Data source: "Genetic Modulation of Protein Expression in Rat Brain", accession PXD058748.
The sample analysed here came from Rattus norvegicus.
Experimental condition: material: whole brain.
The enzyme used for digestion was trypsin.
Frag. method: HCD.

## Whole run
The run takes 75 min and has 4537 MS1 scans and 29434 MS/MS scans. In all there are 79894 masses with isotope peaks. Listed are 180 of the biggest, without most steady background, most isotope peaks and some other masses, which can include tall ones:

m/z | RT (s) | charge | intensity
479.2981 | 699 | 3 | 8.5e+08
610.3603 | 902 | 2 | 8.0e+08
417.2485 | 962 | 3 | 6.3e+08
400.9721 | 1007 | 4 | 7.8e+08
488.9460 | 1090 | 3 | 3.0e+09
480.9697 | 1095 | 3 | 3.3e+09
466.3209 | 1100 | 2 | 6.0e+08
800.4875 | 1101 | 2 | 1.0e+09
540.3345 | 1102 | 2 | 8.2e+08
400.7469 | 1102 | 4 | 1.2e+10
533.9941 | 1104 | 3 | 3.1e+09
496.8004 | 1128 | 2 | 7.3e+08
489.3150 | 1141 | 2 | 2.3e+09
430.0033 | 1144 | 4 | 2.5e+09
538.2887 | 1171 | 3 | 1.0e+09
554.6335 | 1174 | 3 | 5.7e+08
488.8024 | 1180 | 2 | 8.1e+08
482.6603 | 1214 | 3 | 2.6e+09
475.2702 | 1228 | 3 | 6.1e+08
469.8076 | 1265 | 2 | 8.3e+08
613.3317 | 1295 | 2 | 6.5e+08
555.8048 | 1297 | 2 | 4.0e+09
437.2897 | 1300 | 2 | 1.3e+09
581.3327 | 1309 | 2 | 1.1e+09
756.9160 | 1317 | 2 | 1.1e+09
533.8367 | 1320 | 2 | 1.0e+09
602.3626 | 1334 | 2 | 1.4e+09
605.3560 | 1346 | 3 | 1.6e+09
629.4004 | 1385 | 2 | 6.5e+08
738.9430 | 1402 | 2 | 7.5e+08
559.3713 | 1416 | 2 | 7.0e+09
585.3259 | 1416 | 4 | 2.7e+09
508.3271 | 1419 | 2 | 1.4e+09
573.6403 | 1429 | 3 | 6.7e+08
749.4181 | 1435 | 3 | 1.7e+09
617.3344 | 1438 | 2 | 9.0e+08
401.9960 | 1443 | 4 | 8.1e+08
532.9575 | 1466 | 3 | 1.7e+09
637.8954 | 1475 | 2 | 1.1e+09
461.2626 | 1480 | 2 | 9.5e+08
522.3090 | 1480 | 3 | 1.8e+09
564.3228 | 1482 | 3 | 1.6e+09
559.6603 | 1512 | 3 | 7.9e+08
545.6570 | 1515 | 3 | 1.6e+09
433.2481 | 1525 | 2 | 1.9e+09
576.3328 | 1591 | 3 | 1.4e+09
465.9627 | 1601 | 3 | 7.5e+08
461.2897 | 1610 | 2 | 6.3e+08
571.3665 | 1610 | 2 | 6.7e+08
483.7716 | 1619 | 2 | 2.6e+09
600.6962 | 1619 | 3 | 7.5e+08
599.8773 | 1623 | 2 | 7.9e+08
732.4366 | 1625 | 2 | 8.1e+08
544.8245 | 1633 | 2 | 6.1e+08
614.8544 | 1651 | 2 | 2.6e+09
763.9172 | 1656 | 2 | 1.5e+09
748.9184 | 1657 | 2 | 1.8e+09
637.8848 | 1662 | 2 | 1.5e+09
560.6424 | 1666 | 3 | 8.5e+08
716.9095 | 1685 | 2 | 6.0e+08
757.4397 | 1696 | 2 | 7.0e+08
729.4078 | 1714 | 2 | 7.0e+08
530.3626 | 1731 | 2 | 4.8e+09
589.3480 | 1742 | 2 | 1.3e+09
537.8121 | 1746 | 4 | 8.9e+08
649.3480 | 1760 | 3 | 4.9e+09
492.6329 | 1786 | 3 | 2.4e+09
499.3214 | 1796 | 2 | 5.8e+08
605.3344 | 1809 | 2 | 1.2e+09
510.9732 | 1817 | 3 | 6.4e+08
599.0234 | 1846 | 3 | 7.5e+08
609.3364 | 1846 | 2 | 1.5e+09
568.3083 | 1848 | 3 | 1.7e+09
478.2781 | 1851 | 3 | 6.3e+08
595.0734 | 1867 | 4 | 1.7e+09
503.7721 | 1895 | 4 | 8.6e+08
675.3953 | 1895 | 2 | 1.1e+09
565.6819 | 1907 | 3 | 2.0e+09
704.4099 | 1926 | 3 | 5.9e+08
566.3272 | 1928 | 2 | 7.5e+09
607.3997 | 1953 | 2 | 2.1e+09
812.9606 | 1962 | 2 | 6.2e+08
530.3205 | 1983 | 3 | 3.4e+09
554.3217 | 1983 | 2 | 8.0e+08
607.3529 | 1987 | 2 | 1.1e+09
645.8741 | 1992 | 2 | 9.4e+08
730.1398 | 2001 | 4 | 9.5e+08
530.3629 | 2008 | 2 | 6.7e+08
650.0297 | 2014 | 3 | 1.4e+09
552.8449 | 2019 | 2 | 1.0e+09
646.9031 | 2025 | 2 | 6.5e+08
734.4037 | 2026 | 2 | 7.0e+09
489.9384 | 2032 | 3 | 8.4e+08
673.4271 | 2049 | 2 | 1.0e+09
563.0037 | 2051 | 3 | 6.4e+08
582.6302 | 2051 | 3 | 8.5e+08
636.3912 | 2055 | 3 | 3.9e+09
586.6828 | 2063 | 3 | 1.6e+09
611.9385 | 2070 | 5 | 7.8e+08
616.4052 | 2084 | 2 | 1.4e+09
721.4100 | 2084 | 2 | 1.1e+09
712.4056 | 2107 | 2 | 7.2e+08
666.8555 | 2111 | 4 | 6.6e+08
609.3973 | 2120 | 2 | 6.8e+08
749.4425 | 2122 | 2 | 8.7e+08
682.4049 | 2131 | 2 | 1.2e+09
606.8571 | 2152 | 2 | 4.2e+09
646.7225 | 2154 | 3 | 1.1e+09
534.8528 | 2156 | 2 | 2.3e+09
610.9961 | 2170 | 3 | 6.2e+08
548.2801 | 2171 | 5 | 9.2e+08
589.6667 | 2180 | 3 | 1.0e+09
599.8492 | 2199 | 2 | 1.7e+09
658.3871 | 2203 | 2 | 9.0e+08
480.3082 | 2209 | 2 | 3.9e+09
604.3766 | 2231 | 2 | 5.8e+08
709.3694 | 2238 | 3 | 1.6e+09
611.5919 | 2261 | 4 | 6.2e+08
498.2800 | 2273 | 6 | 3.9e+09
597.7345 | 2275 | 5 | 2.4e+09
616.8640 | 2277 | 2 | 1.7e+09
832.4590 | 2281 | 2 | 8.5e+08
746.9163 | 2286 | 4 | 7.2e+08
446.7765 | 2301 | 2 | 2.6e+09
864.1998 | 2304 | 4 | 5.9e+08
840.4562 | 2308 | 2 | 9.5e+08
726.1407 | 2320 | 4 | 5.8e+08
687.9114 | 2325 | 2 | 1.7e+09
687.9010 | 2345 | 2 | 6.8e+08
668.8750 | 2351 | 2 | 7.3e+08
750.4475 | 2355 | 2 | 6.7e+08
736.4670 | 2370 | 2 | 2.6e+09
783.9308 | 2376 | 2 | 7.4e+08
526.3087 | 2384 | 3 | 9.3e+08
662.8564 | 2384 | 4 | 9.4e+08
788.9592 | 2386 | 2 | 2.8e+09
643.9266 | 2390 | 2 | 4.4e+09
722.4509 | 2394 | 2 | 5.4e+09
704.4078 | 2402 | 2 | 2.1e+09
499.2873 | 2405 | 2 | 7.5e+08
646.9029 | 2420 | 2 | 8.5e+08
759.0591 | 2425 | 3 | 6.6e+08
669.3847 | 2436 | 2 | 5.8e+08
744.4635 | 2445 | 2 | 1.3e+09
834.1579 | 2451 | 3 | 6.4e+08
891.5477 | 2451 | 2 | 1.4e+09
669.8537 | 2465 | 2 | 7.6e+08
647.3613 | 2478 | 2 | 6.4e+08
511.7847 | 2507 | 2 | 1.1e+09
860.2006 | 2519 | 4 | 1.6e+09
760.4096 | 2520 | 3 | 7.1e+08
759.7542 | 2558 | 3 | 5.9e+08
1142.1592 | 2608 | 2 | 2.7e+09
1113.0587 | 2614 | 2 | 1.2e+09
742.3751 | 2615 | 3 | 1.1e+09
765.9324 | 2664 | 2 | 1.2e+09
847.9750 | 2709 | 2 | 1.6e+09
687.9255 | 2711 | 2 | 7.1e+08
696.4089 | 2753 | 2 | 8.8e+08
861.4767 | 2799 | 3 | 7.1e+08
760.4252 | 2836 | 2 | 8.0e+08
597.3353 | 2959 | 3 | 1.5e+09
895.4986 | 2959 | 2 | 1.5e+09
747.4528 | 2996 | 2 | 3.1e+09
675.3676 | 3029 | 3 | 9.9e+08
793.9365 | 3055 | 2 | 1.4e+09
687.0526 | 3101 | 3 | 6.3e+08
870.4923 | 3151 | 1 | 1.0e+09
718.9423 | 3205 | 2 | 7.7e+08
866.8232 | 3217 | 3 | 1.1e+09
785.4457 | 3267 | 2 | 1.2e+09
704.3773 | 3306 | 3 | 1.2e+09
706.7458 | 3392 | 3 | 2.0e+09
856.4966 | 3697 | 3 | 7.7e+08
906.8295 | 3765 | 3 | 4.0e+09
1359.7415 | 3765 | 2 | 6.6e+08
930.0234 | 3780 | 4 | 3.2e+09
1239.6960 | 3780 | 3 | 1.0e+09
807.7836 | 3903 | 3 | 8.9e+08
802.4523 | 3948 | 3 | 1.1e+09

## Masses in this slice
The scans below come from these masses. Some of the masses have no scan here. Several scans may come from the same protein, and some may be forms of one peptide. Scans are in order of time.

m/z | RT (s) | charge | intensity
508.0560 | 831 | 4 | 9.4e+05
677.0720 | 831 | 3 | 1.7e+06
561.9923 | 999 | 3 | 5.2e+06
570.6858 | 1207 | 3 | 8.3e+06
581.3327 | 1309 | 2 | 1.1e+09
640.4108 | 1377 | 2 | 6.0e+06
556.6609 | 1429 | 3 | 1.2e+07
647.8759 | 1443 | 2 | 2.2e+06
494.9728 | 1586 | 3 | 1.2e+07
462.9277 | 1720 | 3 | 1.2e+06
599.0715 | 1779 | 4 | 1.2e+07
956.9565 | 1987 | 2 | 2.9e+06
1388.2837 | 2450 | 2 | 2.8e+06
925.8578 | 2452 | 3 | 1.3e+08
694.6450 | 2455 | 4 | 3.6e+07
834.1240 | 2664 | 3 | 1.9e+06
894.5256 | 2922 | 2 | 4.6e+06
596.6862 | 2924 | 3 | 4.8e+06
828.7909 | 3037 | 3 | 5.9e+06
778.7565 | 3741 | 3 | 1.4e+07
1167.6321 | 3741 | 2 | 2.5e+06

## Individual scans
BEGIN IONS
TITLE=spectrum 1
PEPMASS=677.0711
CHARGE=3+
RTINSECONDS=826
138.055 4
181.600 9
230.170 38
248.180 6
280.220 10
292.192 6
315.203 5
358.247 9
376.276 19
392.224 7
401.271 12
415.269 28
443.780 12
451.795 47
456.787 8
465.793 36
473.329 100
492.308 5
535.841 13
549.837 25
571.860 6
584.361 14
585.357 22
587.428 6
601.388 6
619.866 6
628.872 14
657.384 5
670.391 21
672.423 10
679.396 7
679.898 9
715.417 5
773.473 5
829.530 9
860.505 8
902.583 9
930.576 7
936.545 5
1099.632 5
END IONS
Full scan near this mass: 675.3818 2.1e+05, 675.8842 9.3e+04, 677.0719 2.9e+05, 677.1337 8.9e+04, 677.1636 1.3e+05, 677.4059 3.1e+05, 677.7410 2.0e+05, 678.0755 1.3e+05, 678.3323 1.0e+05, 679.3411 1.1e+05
Fragment matches: 376.276 [y1], 473.329 [y2], 601.388 [y3], 672.423 [y4], 773.473 [y5], 860.505 [y6], 1099.632 [y9], 587.428 [b1], 358.247 [b2²⁺], 829.530 [b3], 415.269 [b3²⁺], 930.576 [b4], 465.793 [b4²⁺], 549.837 [b6²⁺], 585.357 [b7²⁺], 628.872 [b8²⁺], 679.396 [b9²⁺], 584.361 [y3-NH3], 456.787 [b4-H2O²⁺], 619.866 [b8-H2O²⁺], 670.391 [b9-H2O²⁺], 902.583 [a4], 230.170 [intact tag], 679.898 [b9²⁺ iso1]
Peptide: [TMT6plex]-K[TMT6plex]QNTPAASTAQPK[TMT6plex] - 99%
Protein: a variant or close relative of Coiled-coil and C2 domain-containing protein 1A (Cc2d1a, Q66HA5)

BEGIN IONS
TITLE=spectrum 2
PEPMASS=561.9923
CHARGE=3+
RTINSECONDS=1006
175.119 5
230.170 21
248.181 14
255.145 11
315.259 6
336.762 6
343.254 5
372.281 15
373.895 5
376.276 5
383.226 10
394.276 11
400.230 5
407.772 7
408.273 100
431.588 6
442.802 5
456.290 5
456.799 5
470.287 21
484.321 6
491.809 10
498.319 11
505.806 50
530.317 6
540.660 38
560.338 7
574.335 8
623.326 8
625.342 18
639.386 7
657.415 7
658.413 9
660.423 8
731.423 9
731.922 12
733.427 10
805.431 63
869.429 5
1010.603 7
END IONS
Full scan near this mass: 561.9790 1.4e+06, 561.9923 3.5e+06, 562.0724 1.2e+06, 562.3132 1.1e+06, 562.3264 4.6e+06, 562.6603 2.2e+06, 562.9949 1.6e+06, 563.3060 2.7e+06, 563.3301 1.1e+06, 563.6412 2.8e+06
Fragment matches: 175.119 [y1], 400.230 [y4], 625.342 [y6], 869.429 [y8], 343.254 [b1], 408.273 [b3²⁺], 456.799 [b4²⁺], 530.317 [b5²⁺], 255.145 [y2-NH3], 805.431 [y8-CH4SO], 315.259 [a1], 540.660 [p-CH4SO³⁺], 230.170 [intact tag]
Peptide: [TMT6plex]-IK[TMT6plex]DPM[Oxidation]PQGAPR - 99%
Protein: Phosphatidylinositol 3,4,5-trisphosphate-dependent Rac exchanger 1 protein (Prex1, A0A8I6GLR6)

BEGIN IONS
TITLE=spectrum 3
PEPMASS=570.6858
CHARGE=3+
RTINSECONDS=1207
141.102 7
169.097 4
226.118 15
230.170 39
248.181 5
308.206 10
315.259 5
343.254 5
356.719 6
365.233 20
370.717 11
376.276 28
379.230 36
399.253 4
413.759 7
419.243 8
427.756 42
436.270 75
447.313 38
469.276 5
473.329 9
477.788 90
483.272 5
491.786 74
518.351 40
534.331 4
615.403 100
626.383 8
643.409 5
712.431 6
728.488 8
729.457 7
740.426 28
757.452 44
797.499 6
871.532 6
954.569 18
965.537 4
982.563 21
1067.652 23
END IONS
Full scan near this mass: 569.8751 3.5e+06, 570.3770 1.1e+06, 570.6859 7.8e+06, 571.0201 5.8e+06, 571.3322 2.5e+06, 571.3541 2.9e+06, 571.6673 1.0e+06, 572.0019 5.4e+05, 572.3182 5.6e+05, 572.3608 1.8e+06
Fragment matches: 376.276 [y1], 447.313 [y2], 518.351 [y3], 615.403 [y4], 308.206 [y4²⁺], 728.488 [y5], 643.409 [b4], 757.452 [b5], 379.230 [b5²⁺], 427.756 [b6²⁺], 982.563 [b7], 491.786 [b7²⁺], 626.383 [b4-NH3], 740.426 [b5-NH3], 370.717 [b5-NH3²⁺], 419.243 [b6-NH3²⁺], 965.537 [b7-NH3], 483.272 [b7-NH3²⁺], 729.457 [a5], 954.569 [a7], 141.102 [internal-PA-CO], 169.097 [internal-PA], 226.118 [internal-PQ], 230.170 [intact tag]
Peptide: [TMT6plex]-RVTGNPQLPAAK[TMT6plex] - 99%
Protein: Polyamine oxidase (Paox, A0A8I6AEP5)

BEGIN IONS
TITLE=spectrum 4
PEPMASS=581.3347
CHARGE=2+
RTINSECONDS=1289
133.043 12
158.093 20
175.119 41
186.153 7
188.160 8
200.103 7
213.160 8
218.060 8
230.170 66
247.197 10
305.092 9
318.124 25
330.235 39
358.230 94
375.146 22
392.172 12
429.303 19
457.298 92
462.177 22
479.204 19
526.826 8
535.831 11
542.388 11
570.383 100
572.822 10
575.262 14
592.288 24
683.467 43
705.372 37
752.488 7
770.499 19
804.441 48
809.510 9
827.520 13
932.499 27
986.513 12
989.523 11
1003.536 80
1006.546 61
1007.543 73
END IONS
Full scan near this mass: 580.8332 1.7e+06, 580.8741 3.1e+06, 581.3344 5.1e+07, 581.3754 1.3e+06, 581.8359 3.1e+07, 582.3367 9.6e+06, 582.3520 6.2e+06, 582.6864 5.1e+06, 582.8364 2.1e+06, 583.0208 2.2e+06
Fragment matches: 175.119 [y1], 392.172 [y3], 479.204 [y4], 592.288 [y5], 705.372 [y6], 804.441 [y7], 358.230 [b1], 457.298 [b2], 570.383 [b3], 683.467 [b4], 770.499 [b5], 827.520 [b6], 158.093 [y1-NH3], 318.124 [y2-NH3], 375.146 [y3-NH3], 462.177 [y4-NH3], 575.262 [y5-NH3], 752.488 [b5-H2O], 809.510 [b6-H2O], 330.235 [a1], 429.303 [a2], 542.388 [a3], 572.822 [p-NH3²⁺], 213.160 [internal-VL], 218.060 [internal-GC[Carbamidomethyl]], 305.092 [internal-SGC[Carbamidomethyl]], 133.043 [C(cam) immonium], 230.170 [intact tag]
Peptide: [TMT6plex]-QVLLSGC[Carbamidomethyl]R - 99%
Protein: 1-phosphatidylinositol 4,5-bisphosphate phosphodiesterase beta-1 (Plcb1, P10687) (or a close relative)

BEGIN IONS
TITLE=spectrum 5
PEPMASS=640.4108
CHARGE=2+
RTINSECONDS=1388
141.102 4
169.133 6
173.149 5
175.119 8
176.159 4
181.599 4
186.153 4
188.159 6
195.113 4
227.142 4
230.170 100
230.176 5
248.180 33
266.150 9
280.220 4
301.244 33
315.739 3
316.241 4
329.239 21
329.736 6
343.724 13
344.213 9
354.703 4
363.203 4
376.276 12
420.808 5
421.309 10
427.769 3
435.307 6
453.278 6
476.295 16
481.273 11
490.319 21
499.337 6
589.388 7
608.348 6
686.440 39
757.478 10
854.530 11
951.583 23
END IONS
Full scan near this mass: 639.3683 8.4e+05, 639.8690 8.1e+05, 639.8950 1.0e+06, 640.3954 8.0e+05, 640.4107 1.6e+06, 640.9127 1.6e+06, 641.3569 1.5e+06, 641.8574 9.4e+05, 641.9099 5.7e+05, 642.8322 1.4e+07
Fragment matches: 376.276 [y1], 490.319 [y2], 589.388 [y3], 686.440 [y4], 343.724 [y4²⁺], 757.478 [y5], 854.530 [y6], 427.769 [y6²⁺], 951.583 [y7], 476.295 [y7²⁺], 329.239 [b1], 301.244 [a1], 195.113 [internal-PP], 266.150 [internal-PPA], 363.203 [internal-PPAP], 230.170 [intact tag]
Peptide: [TMT6plex]-VPPAPVNK[TMT6plex] - 99%
Protein: Coiled-coil and C2 domain-containing protein 1A (Cc2d1a, Q66HA5)

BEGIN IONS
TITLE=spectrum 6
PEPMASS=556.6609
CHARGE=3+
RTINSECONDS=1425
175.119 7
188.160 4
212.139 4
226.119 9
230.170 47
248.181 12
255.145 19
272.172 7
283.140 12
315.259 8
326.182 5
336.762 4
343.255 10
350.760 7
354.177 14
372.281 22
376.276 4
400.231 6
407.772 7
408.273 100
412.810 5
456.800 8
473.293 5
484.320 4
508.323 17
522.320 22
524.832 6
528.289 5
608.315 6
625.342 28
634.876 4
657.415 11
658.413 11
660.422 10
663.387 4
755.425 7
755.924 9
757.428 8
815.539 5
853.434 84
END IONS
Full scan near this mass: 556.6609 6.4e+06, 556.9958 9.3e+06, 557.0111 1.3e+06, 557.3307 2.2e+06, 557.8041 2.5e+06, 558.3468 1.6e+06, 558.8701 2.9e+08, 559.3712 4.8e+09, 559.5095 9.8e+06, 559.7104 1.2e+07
Compared with scan 2, the neutral mass is about 15.99 Da lighter. The peaks in common include that scan's b1, b3²⁺, b4²⁺, y1, y4 and y6. Shifted by that mass, divided by the ion's charge: scan 2's b5²⁺ to 522.320, y8 to 853.434.
Fragment matches: 175.119 [y1], 272.172 [y2], 400.231 [y4], 528.289 [y5], 625.342 [y6], 853.434 [y8], 343.255 [b1], 350.760 [b2²⁺], 815.539 [b3], 408.273 [b3²⁺], 456.800 [b4²⁺], 522.320 [b5²⁺], 634.876 [b7²⁺], 663.387 [b8²⁺], 255.145 [y2-NH3], 326.182 [y3-NH3], 608.315 [y6-NH3], 315.259 [a1], 226.119 [internal-PQ], 283.140 [internal-PQG], 354.177 [internal-PQGA], 473.293 [internal-K[TMT6plex]D], 230.170 [intact tag]
Peptide: [TMT6plex]-IK[TMT6plex]DPMPQGAPR - 99%
Protein: Phosphatidylinositol 3,4,5-trisphosphate-dependent Rac exchanger 1 protein (Prex1, A0A8I6GLR6)

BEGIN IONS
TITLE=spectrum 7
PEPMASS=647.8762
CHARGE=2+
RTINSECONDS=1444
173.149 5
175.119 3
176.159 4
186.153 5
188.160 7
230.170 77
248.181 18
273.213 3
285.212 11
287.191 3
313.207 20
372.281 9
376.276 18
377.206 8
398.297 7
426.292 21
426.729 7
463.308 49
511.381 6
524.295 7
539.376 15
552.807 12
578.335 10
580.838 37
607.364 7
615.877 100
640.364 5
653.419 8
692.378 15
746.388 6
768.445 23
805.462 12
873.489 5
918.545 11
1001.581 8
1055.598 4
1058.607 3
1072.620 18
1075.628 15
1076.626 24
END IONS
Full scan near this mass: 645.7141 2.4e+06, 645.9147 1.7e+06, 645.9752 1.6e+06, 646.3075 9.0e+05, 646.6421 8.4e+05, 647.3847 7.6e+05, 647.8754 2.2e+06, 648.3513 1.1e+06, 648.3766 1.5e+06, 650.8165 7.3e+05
Fragment matches: 376.276 [y1], 463.308 [y2], 578.335 [y3], 692.378 [y4], 805.462 [y5], 918.545 [y6], 377.206 [b1], 426.292 [b2-CH4SO], 539.376 [b3-CH4SO], 653.419 [b4-CH4SO], 768.445 [b5-CH4SO], 615.877 [p-CH4SO²⁺], 230.170 [intact tag]
Peptide: [TMT6plex]-M[Oxidation]LLNDSK[TMT6plex] - 95%
Protein: Dedicator of cyto-kinesis 3 (Dock3, F1M4N6)

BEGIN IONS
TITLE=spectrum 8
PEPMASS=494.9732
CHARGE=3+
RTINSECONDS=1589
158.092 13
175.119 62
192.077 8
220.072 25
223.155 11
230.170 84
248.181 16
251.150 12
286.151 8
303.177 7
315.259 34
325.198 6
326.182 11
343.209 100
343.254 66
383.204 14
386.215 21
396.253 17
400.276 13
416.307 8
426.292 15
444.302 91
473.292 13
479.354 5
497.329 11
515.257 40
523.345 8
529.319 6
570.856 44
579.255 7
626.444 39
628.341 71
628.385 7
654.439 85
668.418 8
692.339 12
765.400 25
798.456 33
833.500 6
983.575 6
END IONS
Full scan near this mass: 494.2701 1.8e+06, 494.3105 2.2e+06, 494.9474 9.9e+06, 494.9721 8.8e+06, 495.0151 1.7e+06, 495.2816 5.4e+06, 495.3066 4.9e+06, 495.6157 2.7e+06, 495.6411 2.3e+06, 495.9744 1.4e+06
Fragment matches: 175.119 [y1], 343.209 [y3], 343.254 [b1], 668.418 [b4], 570.856 [b6²⁺], 158.092 [y1-NH3], 325.198 [y3-H2O], 326.182 [y3-NH3], 315.259 [a1], 798.456 [internal-PLDK[TMT6plex]D], 230.170 [intact tag]
Peptide: [TMT6plex]-LPLDK[TMT6plex]DPAR - 65%
Protein: Plectin (Plec, P30427), if the peptide is right

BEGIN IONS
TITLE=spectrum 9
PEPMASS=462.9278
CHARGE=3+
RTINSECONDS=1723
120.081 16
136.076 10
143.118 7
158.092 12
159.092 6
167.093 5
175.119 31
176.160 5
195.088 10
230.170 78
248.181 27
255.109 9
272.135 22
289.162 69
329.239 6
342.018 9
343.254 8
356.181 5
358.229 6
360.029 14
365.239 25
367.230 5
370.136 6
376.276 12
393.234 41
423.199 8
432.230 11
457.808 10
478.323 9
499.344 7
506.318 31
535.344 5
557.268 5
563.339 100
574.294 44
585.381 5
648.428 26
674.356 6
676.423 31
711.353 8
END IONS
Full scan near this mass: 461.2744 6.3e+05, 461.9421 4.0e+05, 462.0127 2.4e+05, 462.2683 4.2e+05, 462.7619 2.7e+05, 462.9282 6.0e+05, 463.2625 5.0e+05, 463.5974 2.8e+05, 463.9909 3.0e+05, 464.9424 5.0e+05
Fragment matches: 175.119 [y1], 289.162 [y2], 574.294 [y5], 711.353 [y6], 356.181 [y6²⁺], 393.234 [b1], 506.318 [b2], 563.339 [b3], 676.423 [b4], 158.092 [y1-NH3], 272.135 [y2-NH3], 557.268 [y5-NH3], 432.230 [y8-H2O²⁺], 365.239 [a1], 478.323 [a2], 535.344 [a3], 648.428 [a4], 167.093 [internal-HG-CO], 195.088 [internal-HG], 423.199 [internal-HGLD], 136.076 [Y immonium], 230.170 [intact tag]
Peptide: [TMT6plex]-YLGLHGLDNR - 99%
Protein: A-type potassium channel modulatory protein DPP6 (Dpp6, P46101)

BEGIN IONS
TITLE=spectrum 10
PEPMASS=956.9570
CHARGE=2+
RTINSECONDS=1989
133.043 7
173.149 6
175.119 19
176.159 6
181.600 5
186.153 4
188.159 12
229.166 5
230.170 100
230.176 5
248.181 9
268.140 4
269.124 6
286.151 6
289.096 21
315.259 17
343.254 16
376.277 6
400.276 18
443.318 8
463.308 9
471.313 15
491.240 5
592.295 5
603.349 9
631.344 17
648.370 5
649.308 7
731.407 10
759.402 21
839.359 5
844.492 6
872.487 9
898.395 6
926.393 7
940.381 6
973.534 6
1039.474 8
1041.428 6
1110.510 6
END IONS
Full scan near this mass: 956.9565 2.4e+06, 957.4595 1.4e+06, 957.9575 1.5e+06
Fragment matches: 175.119 [y1], 491.240 [y4], 649.308 [y6], 940.381 [y8], 1041.428 [y9], 343.254 [b1], 400.276 [b2], 471.313 [b3], 631.344 [b4], 759.402 [b5], 872.487 [b6], 973.534 [b7], 286.151 [y2-NH3], 315.259 [a1], 443.318 [a3], 603.349 [a4], 731.407 [a5], 844.492 [a6], 289.096 [internal-C[Carbamidomethyl]Q], 133.043 [C(cam) immonium], 230.170 [intact tag]
Peptide: [TMT6plex]-LGAC[Carbamidomethyl]QITMC[Carbamidomethyl]GTGMQR - 99%
Protein: Phosphatidylinositol 3,4,5-trisphosphate-dependent Rac exchanger 1 protein (Prex1, A0A8I6GLR6)
Probable second peptide in the scan: [TMT6plex]-TTC[Carbamidomethyl]SC[Carbamidomethyl]SLAVQLSK[TMT6plex] [z=2] - 376.277 [y1], 463.308 [y2], 592.295 [b3], 839.359 [b5], 926.393 [b6], 1039.474 [b7], 1110.510 [b8]

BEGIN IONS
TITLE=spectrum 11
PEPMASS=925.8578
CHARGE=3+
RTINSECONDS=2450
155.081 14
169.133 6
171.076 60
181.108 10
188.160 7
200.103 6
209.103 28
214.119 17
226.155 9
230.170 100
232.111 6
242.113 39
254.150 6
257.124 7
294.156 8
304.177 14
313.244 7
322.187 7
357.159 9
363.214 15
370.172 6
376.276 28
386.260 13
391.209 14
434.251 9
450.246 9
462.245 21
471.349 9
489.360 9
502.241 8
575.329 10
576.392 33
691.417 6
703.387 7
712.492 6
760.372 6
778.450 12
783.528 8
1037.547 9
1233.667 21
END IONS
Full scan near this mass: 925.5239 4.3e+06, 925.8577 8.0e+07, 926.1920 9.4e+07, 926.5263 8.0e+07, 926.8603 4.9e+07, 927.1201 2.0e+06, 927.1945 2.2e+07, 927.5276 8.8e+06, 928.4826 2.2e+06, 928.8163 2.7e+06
Fragment matches: 376.276 [y1], 489.360 [y2], 576.392 [y3], 691.417 [y4], 778.450 [y5], 1037.547 [y7], 1233.667 [y9], 171.076 [b2], 242.113 [b3], 370.172 [b4], 760.372 [b8], 471.349 [y2-H2O], 214.119 [a3], 254.150 [internal-PGV], 257.124 [internal-GAQ], 294.156 [internal-GVH], 322.187 [internal-HAL], 357.159 [internal-PVC[Carbamidomethyl]], 391.209 [internal-PGVH], 450.246 [internal-HALQ], 462.245 [internal-PGVHA], 575.329 [internal-PGVHAL], 712.492 [internal-LQLK[TMT6plex]], 230.170 [intact tag]
Peptide: [Acetyl]-AGAQPGVHALQLK[TMT6plex]PVC[Carbamidomethyl]VSDSLK[TMT6plex] - 99%
Protein: 1-phosphatidylinositol 4,5-bisphosphate phosphodiesterase beta-1 (Plcb1, P10687)

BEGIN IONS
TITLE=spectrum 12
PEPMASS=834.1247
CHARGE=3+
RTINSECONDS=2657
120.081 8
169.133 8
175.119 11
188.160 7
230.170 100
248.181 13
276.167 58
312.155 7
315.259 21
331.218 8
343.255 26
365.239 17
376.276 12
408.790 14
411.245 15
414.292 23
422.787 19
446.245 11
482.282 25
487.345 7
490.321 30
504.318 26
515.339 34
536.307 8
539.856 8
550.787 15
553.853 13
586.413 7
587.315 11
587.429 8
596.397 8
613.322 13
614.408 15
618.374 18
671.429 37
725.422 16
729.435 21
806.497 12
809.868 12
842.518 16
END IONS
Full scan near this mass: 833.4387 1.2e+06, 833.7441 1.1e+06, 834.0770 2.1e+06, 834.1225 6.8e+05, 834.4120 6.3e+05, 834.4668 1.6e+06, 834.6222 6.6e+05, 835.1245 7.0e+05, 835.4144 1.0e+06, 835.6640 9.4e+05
Fragment matches: 175.119 [y1], 276.167 [y2], 587.315 [y5], 587.429 [b1], 422.787 [b4²⁺], 504.318 [b5²⁺], 553.853 [b6²⁺], 618.374 [b7²⁺], 725.422 [b9²⁺], 312.155 [internal-PVD], 120.081 [F immonium], 230.170 [intact tag]
Peptide: [TMT6plex]-K[TMT6plex]VGTYVEVDM[Oxidation]FGLPVDTR - 99%
Protein: 1-phosphatidylinositol 4,5-bisphosphate phosphodiesterase beta-1 (Plcb1, P10687)

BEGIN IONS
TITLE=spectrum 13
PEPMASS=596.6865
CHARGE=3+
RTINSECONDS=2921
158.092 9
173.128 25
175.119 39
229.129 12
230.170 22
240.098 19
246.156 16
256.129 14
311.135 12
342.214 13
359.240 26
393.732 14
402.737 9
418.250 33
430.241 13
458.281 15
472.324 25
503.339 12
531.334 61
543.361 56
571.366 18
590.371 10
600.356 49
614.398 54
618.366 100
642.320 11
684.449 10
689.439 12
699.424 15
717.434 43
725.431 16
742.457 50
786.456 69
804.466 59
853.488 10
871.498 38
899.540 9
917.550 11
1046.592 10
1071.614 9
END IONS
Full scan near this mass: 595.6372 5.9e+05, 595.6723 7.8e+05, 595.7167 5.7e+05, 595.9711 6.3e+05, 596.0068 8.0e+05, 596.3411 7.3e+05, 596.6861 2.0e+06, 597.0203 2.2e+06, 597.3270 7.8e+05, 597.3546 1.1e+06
Fragment matches: 175.119 [y1], 246.156 [y2], 359.240 [y3], 472.324 [y4], 543.361 [y5], 614.398 [y6], 742.457 [y7], 871.498 [y8], 1071.614 [y10], 418.250 [b2], 531.334 [b3], 618.366 [b4], 717.434 [b5], 804.466 [b6], 917.550 [b7], 1046.592 [b8], 158.092 [y1-NH3], 229.129 [y2-NH3], 342.214 [y3-NH3], 725.431 [y7-NH3], 853.488 [y8-H2O], 600.356 [b4-H2O], 699.424 [b5-H2O], 786.456 [b6-H2O], 899.540 [b7-H2O], 503.339 [a3], 590.371 [a4], 689.439 [a5], 230.170 [intact tag]
Peptide: [TMT6plex]-STLSVSLEQAAILAR - 99%
Protein: Phosphatidylinositol 3,4,5-trisphosphate-dependent Rac exchanger 1 protein (Prex1, A0A8I6GLR6)

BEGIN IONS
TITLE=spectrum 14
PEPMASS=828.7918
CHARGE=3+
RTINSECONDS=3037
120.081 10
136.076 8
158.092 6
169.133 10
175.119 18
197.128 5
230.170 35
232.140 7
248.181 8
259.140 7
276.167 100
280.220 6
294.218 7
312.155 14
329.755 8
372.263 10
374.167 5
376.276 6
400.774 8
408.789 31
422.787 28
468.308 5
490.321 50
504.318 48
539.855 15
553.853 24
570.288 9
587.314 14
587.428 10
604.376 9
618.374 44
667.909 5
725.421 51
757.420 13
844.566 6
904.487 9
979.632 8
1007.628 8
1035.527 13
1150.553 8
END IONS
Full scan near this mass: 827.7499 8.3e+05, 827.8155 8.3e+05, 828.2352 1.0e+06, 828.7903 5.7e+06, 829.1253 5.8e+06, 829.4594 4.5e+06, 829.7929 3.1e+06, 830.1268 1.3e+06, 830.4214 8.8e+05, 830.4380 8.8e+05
Against scan 12, this peptide measures about 16.00 Da lighter. Recurring here: scan 12's b4²⁺, b5²⁺, b6²⁺, b7²⁺, b9²⁺, y1, y2 and y5.
Fragment matches: 175.119 [y1], 276.167 [y2], 587.314 [y5], 757.420 [y7], 904.487 [y8], 1035.527 [y9], 1150.553 [y10], 587.428 [b1], 294.218 [b1²⁺], 372.263 [b3²⁺], 844.566 [b4], 422.787 [b4²⁺], 1007.628 [b5], 504.318 [b5²⁺], 553.853 [b6²⁺], 618.374 [b7²⁺], 667.909 [b8²⁺], 725.421 [b9²⁺], 158.092 [y1-NH3], 259.140 [y2-NH3], 374.167 [y3-NH3], 570.288 [y5-NH3], 979.632 [a5], 169.133 [internal-PV-CO], 197.128 [internal-PV], 312.155 [internal-PVD], 120.081 [F immonium], 136.076 [Y immonium], 230.170 [intact tag]
Peptide: [TMT6plex]-K[TMT6plex]VGTYVEVDMFGLPVDTR - 99%
Protein: 1-phosphatidylinositol 4,5-bisphosphate phosphodiesterase beta-1 (Plcb1, P10687)

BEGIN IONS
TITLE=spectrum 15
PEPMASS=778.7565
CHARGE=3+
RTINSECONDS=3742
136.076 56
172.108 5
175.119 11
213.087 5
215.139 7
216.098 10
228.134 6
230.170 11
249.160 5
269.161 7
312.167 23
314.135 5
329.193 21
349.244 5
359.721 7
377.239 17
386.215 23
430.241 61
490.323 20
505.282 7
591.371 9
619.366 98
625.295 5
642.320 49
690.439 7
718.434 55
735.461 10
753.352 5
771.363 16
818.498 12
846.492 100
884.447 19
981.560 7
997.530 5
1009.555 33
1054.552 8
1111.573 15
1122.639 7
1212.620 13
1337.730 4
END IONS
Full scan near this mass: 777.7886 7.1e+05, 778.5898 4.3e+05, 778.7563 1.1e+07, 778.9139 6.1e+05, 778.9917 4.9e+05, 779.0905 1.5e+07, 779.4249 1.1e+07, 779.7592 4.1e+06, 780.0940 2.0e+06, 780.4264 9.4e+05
Fragment matches: 175.119 [y1], 329.193 [y3], 430.241 [y4], 642.320 [y6], 771.363 [y7], 884.447 [y8], 997.530 [y9], 1054.552 [y10], 1111.573 [y11], 1212.620 [y12], 377.239 [b1], 490.323 [b2], 619.366 [b3], 718.434 [b4], 846.492 [b5], 1009.555 [b6], 1122.639 [b7], 1337.730 [b10], 312.167 [y3-NH3], 625.295 [y6-NH3], 753.352 [y7-H2O], 349.244 [a1], 591.371 [a3], 690.439 [a4], 818.498 [a5], 981.560 [a6], 213.087 [internal-PD], 215.139 [internal-LT], 216.098 [internal-TGG], 228.134 [internal-VQ], 314.135 [internal-PDT], 136.076 [Y immonium], 230.170 [intact tag]
Peptide: [TMT6plex]-FLEVQYLTGGLIEPDTPGR - 99%
Protein: Plectin (Plec, P30427)

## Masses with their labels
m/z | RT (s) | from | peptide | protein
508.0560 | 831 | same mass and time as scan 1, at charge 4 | [TMT6plex]-K[TMT6plex]QNTPAASTAQPK[TMT6plex] | a variant or close relative of Cc2d1a
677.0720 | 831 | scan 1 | [TMT6plex]-K[TMT6plex]QNTPAASTAQPK[TMT6plex] | a variant or close relative of Cc2d1a
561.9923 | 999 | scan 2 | [TMT6plex]-IK[TMT6plex]DPM[Oxidation]PQGAPR | Prex1
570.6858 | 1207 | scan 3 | [TMT6plex]-RVTGNPQLPAAK[TMT6plex] | Paox
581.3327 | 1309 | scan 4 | [TMT6plex]-QVLLSGC[Carbamidomethyl]R | Plcb1 (or a close relative)
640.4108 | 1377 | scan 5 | [TMT6plex]-VPPAPVNK[TMT6plex] | Cc2d1a
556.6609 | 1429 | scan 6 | [TMT6plex]-IK[TMT6plex]DPMPQGAPR | Prex1
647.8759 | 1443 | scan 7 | [TMT6plex]-M[Oxidation]LLNDSK[TMT6plex] | Dock3
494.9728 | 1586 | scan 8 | [TMT6plex]-LPLDK[TMT6plex]DPAR (uncertain) | Plec, if the peptide is right
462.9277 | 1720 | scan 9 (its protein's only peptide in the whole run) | [TMT6plex]-YLGLHGLDNR | Dpp6 (rests on one peptide)
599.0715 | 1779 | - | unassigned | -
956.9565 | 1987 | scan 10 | [TMT6plex]-LGAC[Carbamidomethyl]QITMC[Carbamidomethyl]GTGMQR | Prex1
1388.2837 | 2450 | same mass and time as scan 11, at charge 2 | [Acetyl]-AGAQPGVHALQLK[TMT6plex]PVC[Carbamidomethyl]VSDSLK[TMT6plex] | Plcb1
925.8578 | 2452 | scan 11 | [Acetyl]-AGAQPGVHALQLK[TMT6plex]PVC[Carbamidomethyl]VSDSLK[TMT6plex] | Plcb1
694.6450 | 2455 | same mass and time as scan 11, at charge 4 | [Acetyl]-AGAQPGVHALQLK[TMT6plex]PVC[Carbamidomethyl]VSDSLK[TMT6plex] | Plcb1
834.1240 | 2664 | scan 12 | [TMT6plex]-K[TMT6plex]VGTYVEVDM[Oxidation]FGLPVDTR | Plcb1
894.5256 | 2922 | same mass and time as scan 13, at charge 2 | [TMT6plex]-STLSVSLEQAAILAR | Prex1
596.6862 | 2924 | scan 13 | [TMT6plex]-STLSVSLEQAAILAR | Prex1
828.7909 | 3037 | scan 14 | [TMT6plex]-K[TMT6plex]VGTYVEVDMFGLPVDTR | Plcb1
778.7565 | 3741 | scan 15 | [TMT6plex]-FLEVQYLTGGLIEPDTPGR | Plec
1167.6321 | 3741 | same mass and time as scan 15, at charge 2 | [TMT6plex]-FLEVQYLTGGLIEPDTPGR | Plec

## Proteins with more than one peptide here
- Scans 1 and 5: 2 peptides of Coiled-coil and C2 domain-containing protein 1A (Cc2d1a, Q66HA5) or of its close relatives.
- Scans 2, 6, 10 and 13: 3 peptides of Phosphatidylinositol 3,4,5-trisphosphate-dependent Rac exchanger 1 protein (Prex1, A0A8I6GLR6). These scans cover residues 1562-1591 and 1623-1633 of its 1646 residues.
- Scans 4, 11, 12 and 14: 3 peptides of 1-phosphatidylinositol 4,5-bisphosphate phosphodiesterase beta-1 (Plcb1, P10687). These scans cover residues 2-23, 351-358 and 692-709 of its 1216 residues. 1 of the peptides could also come from a close relative.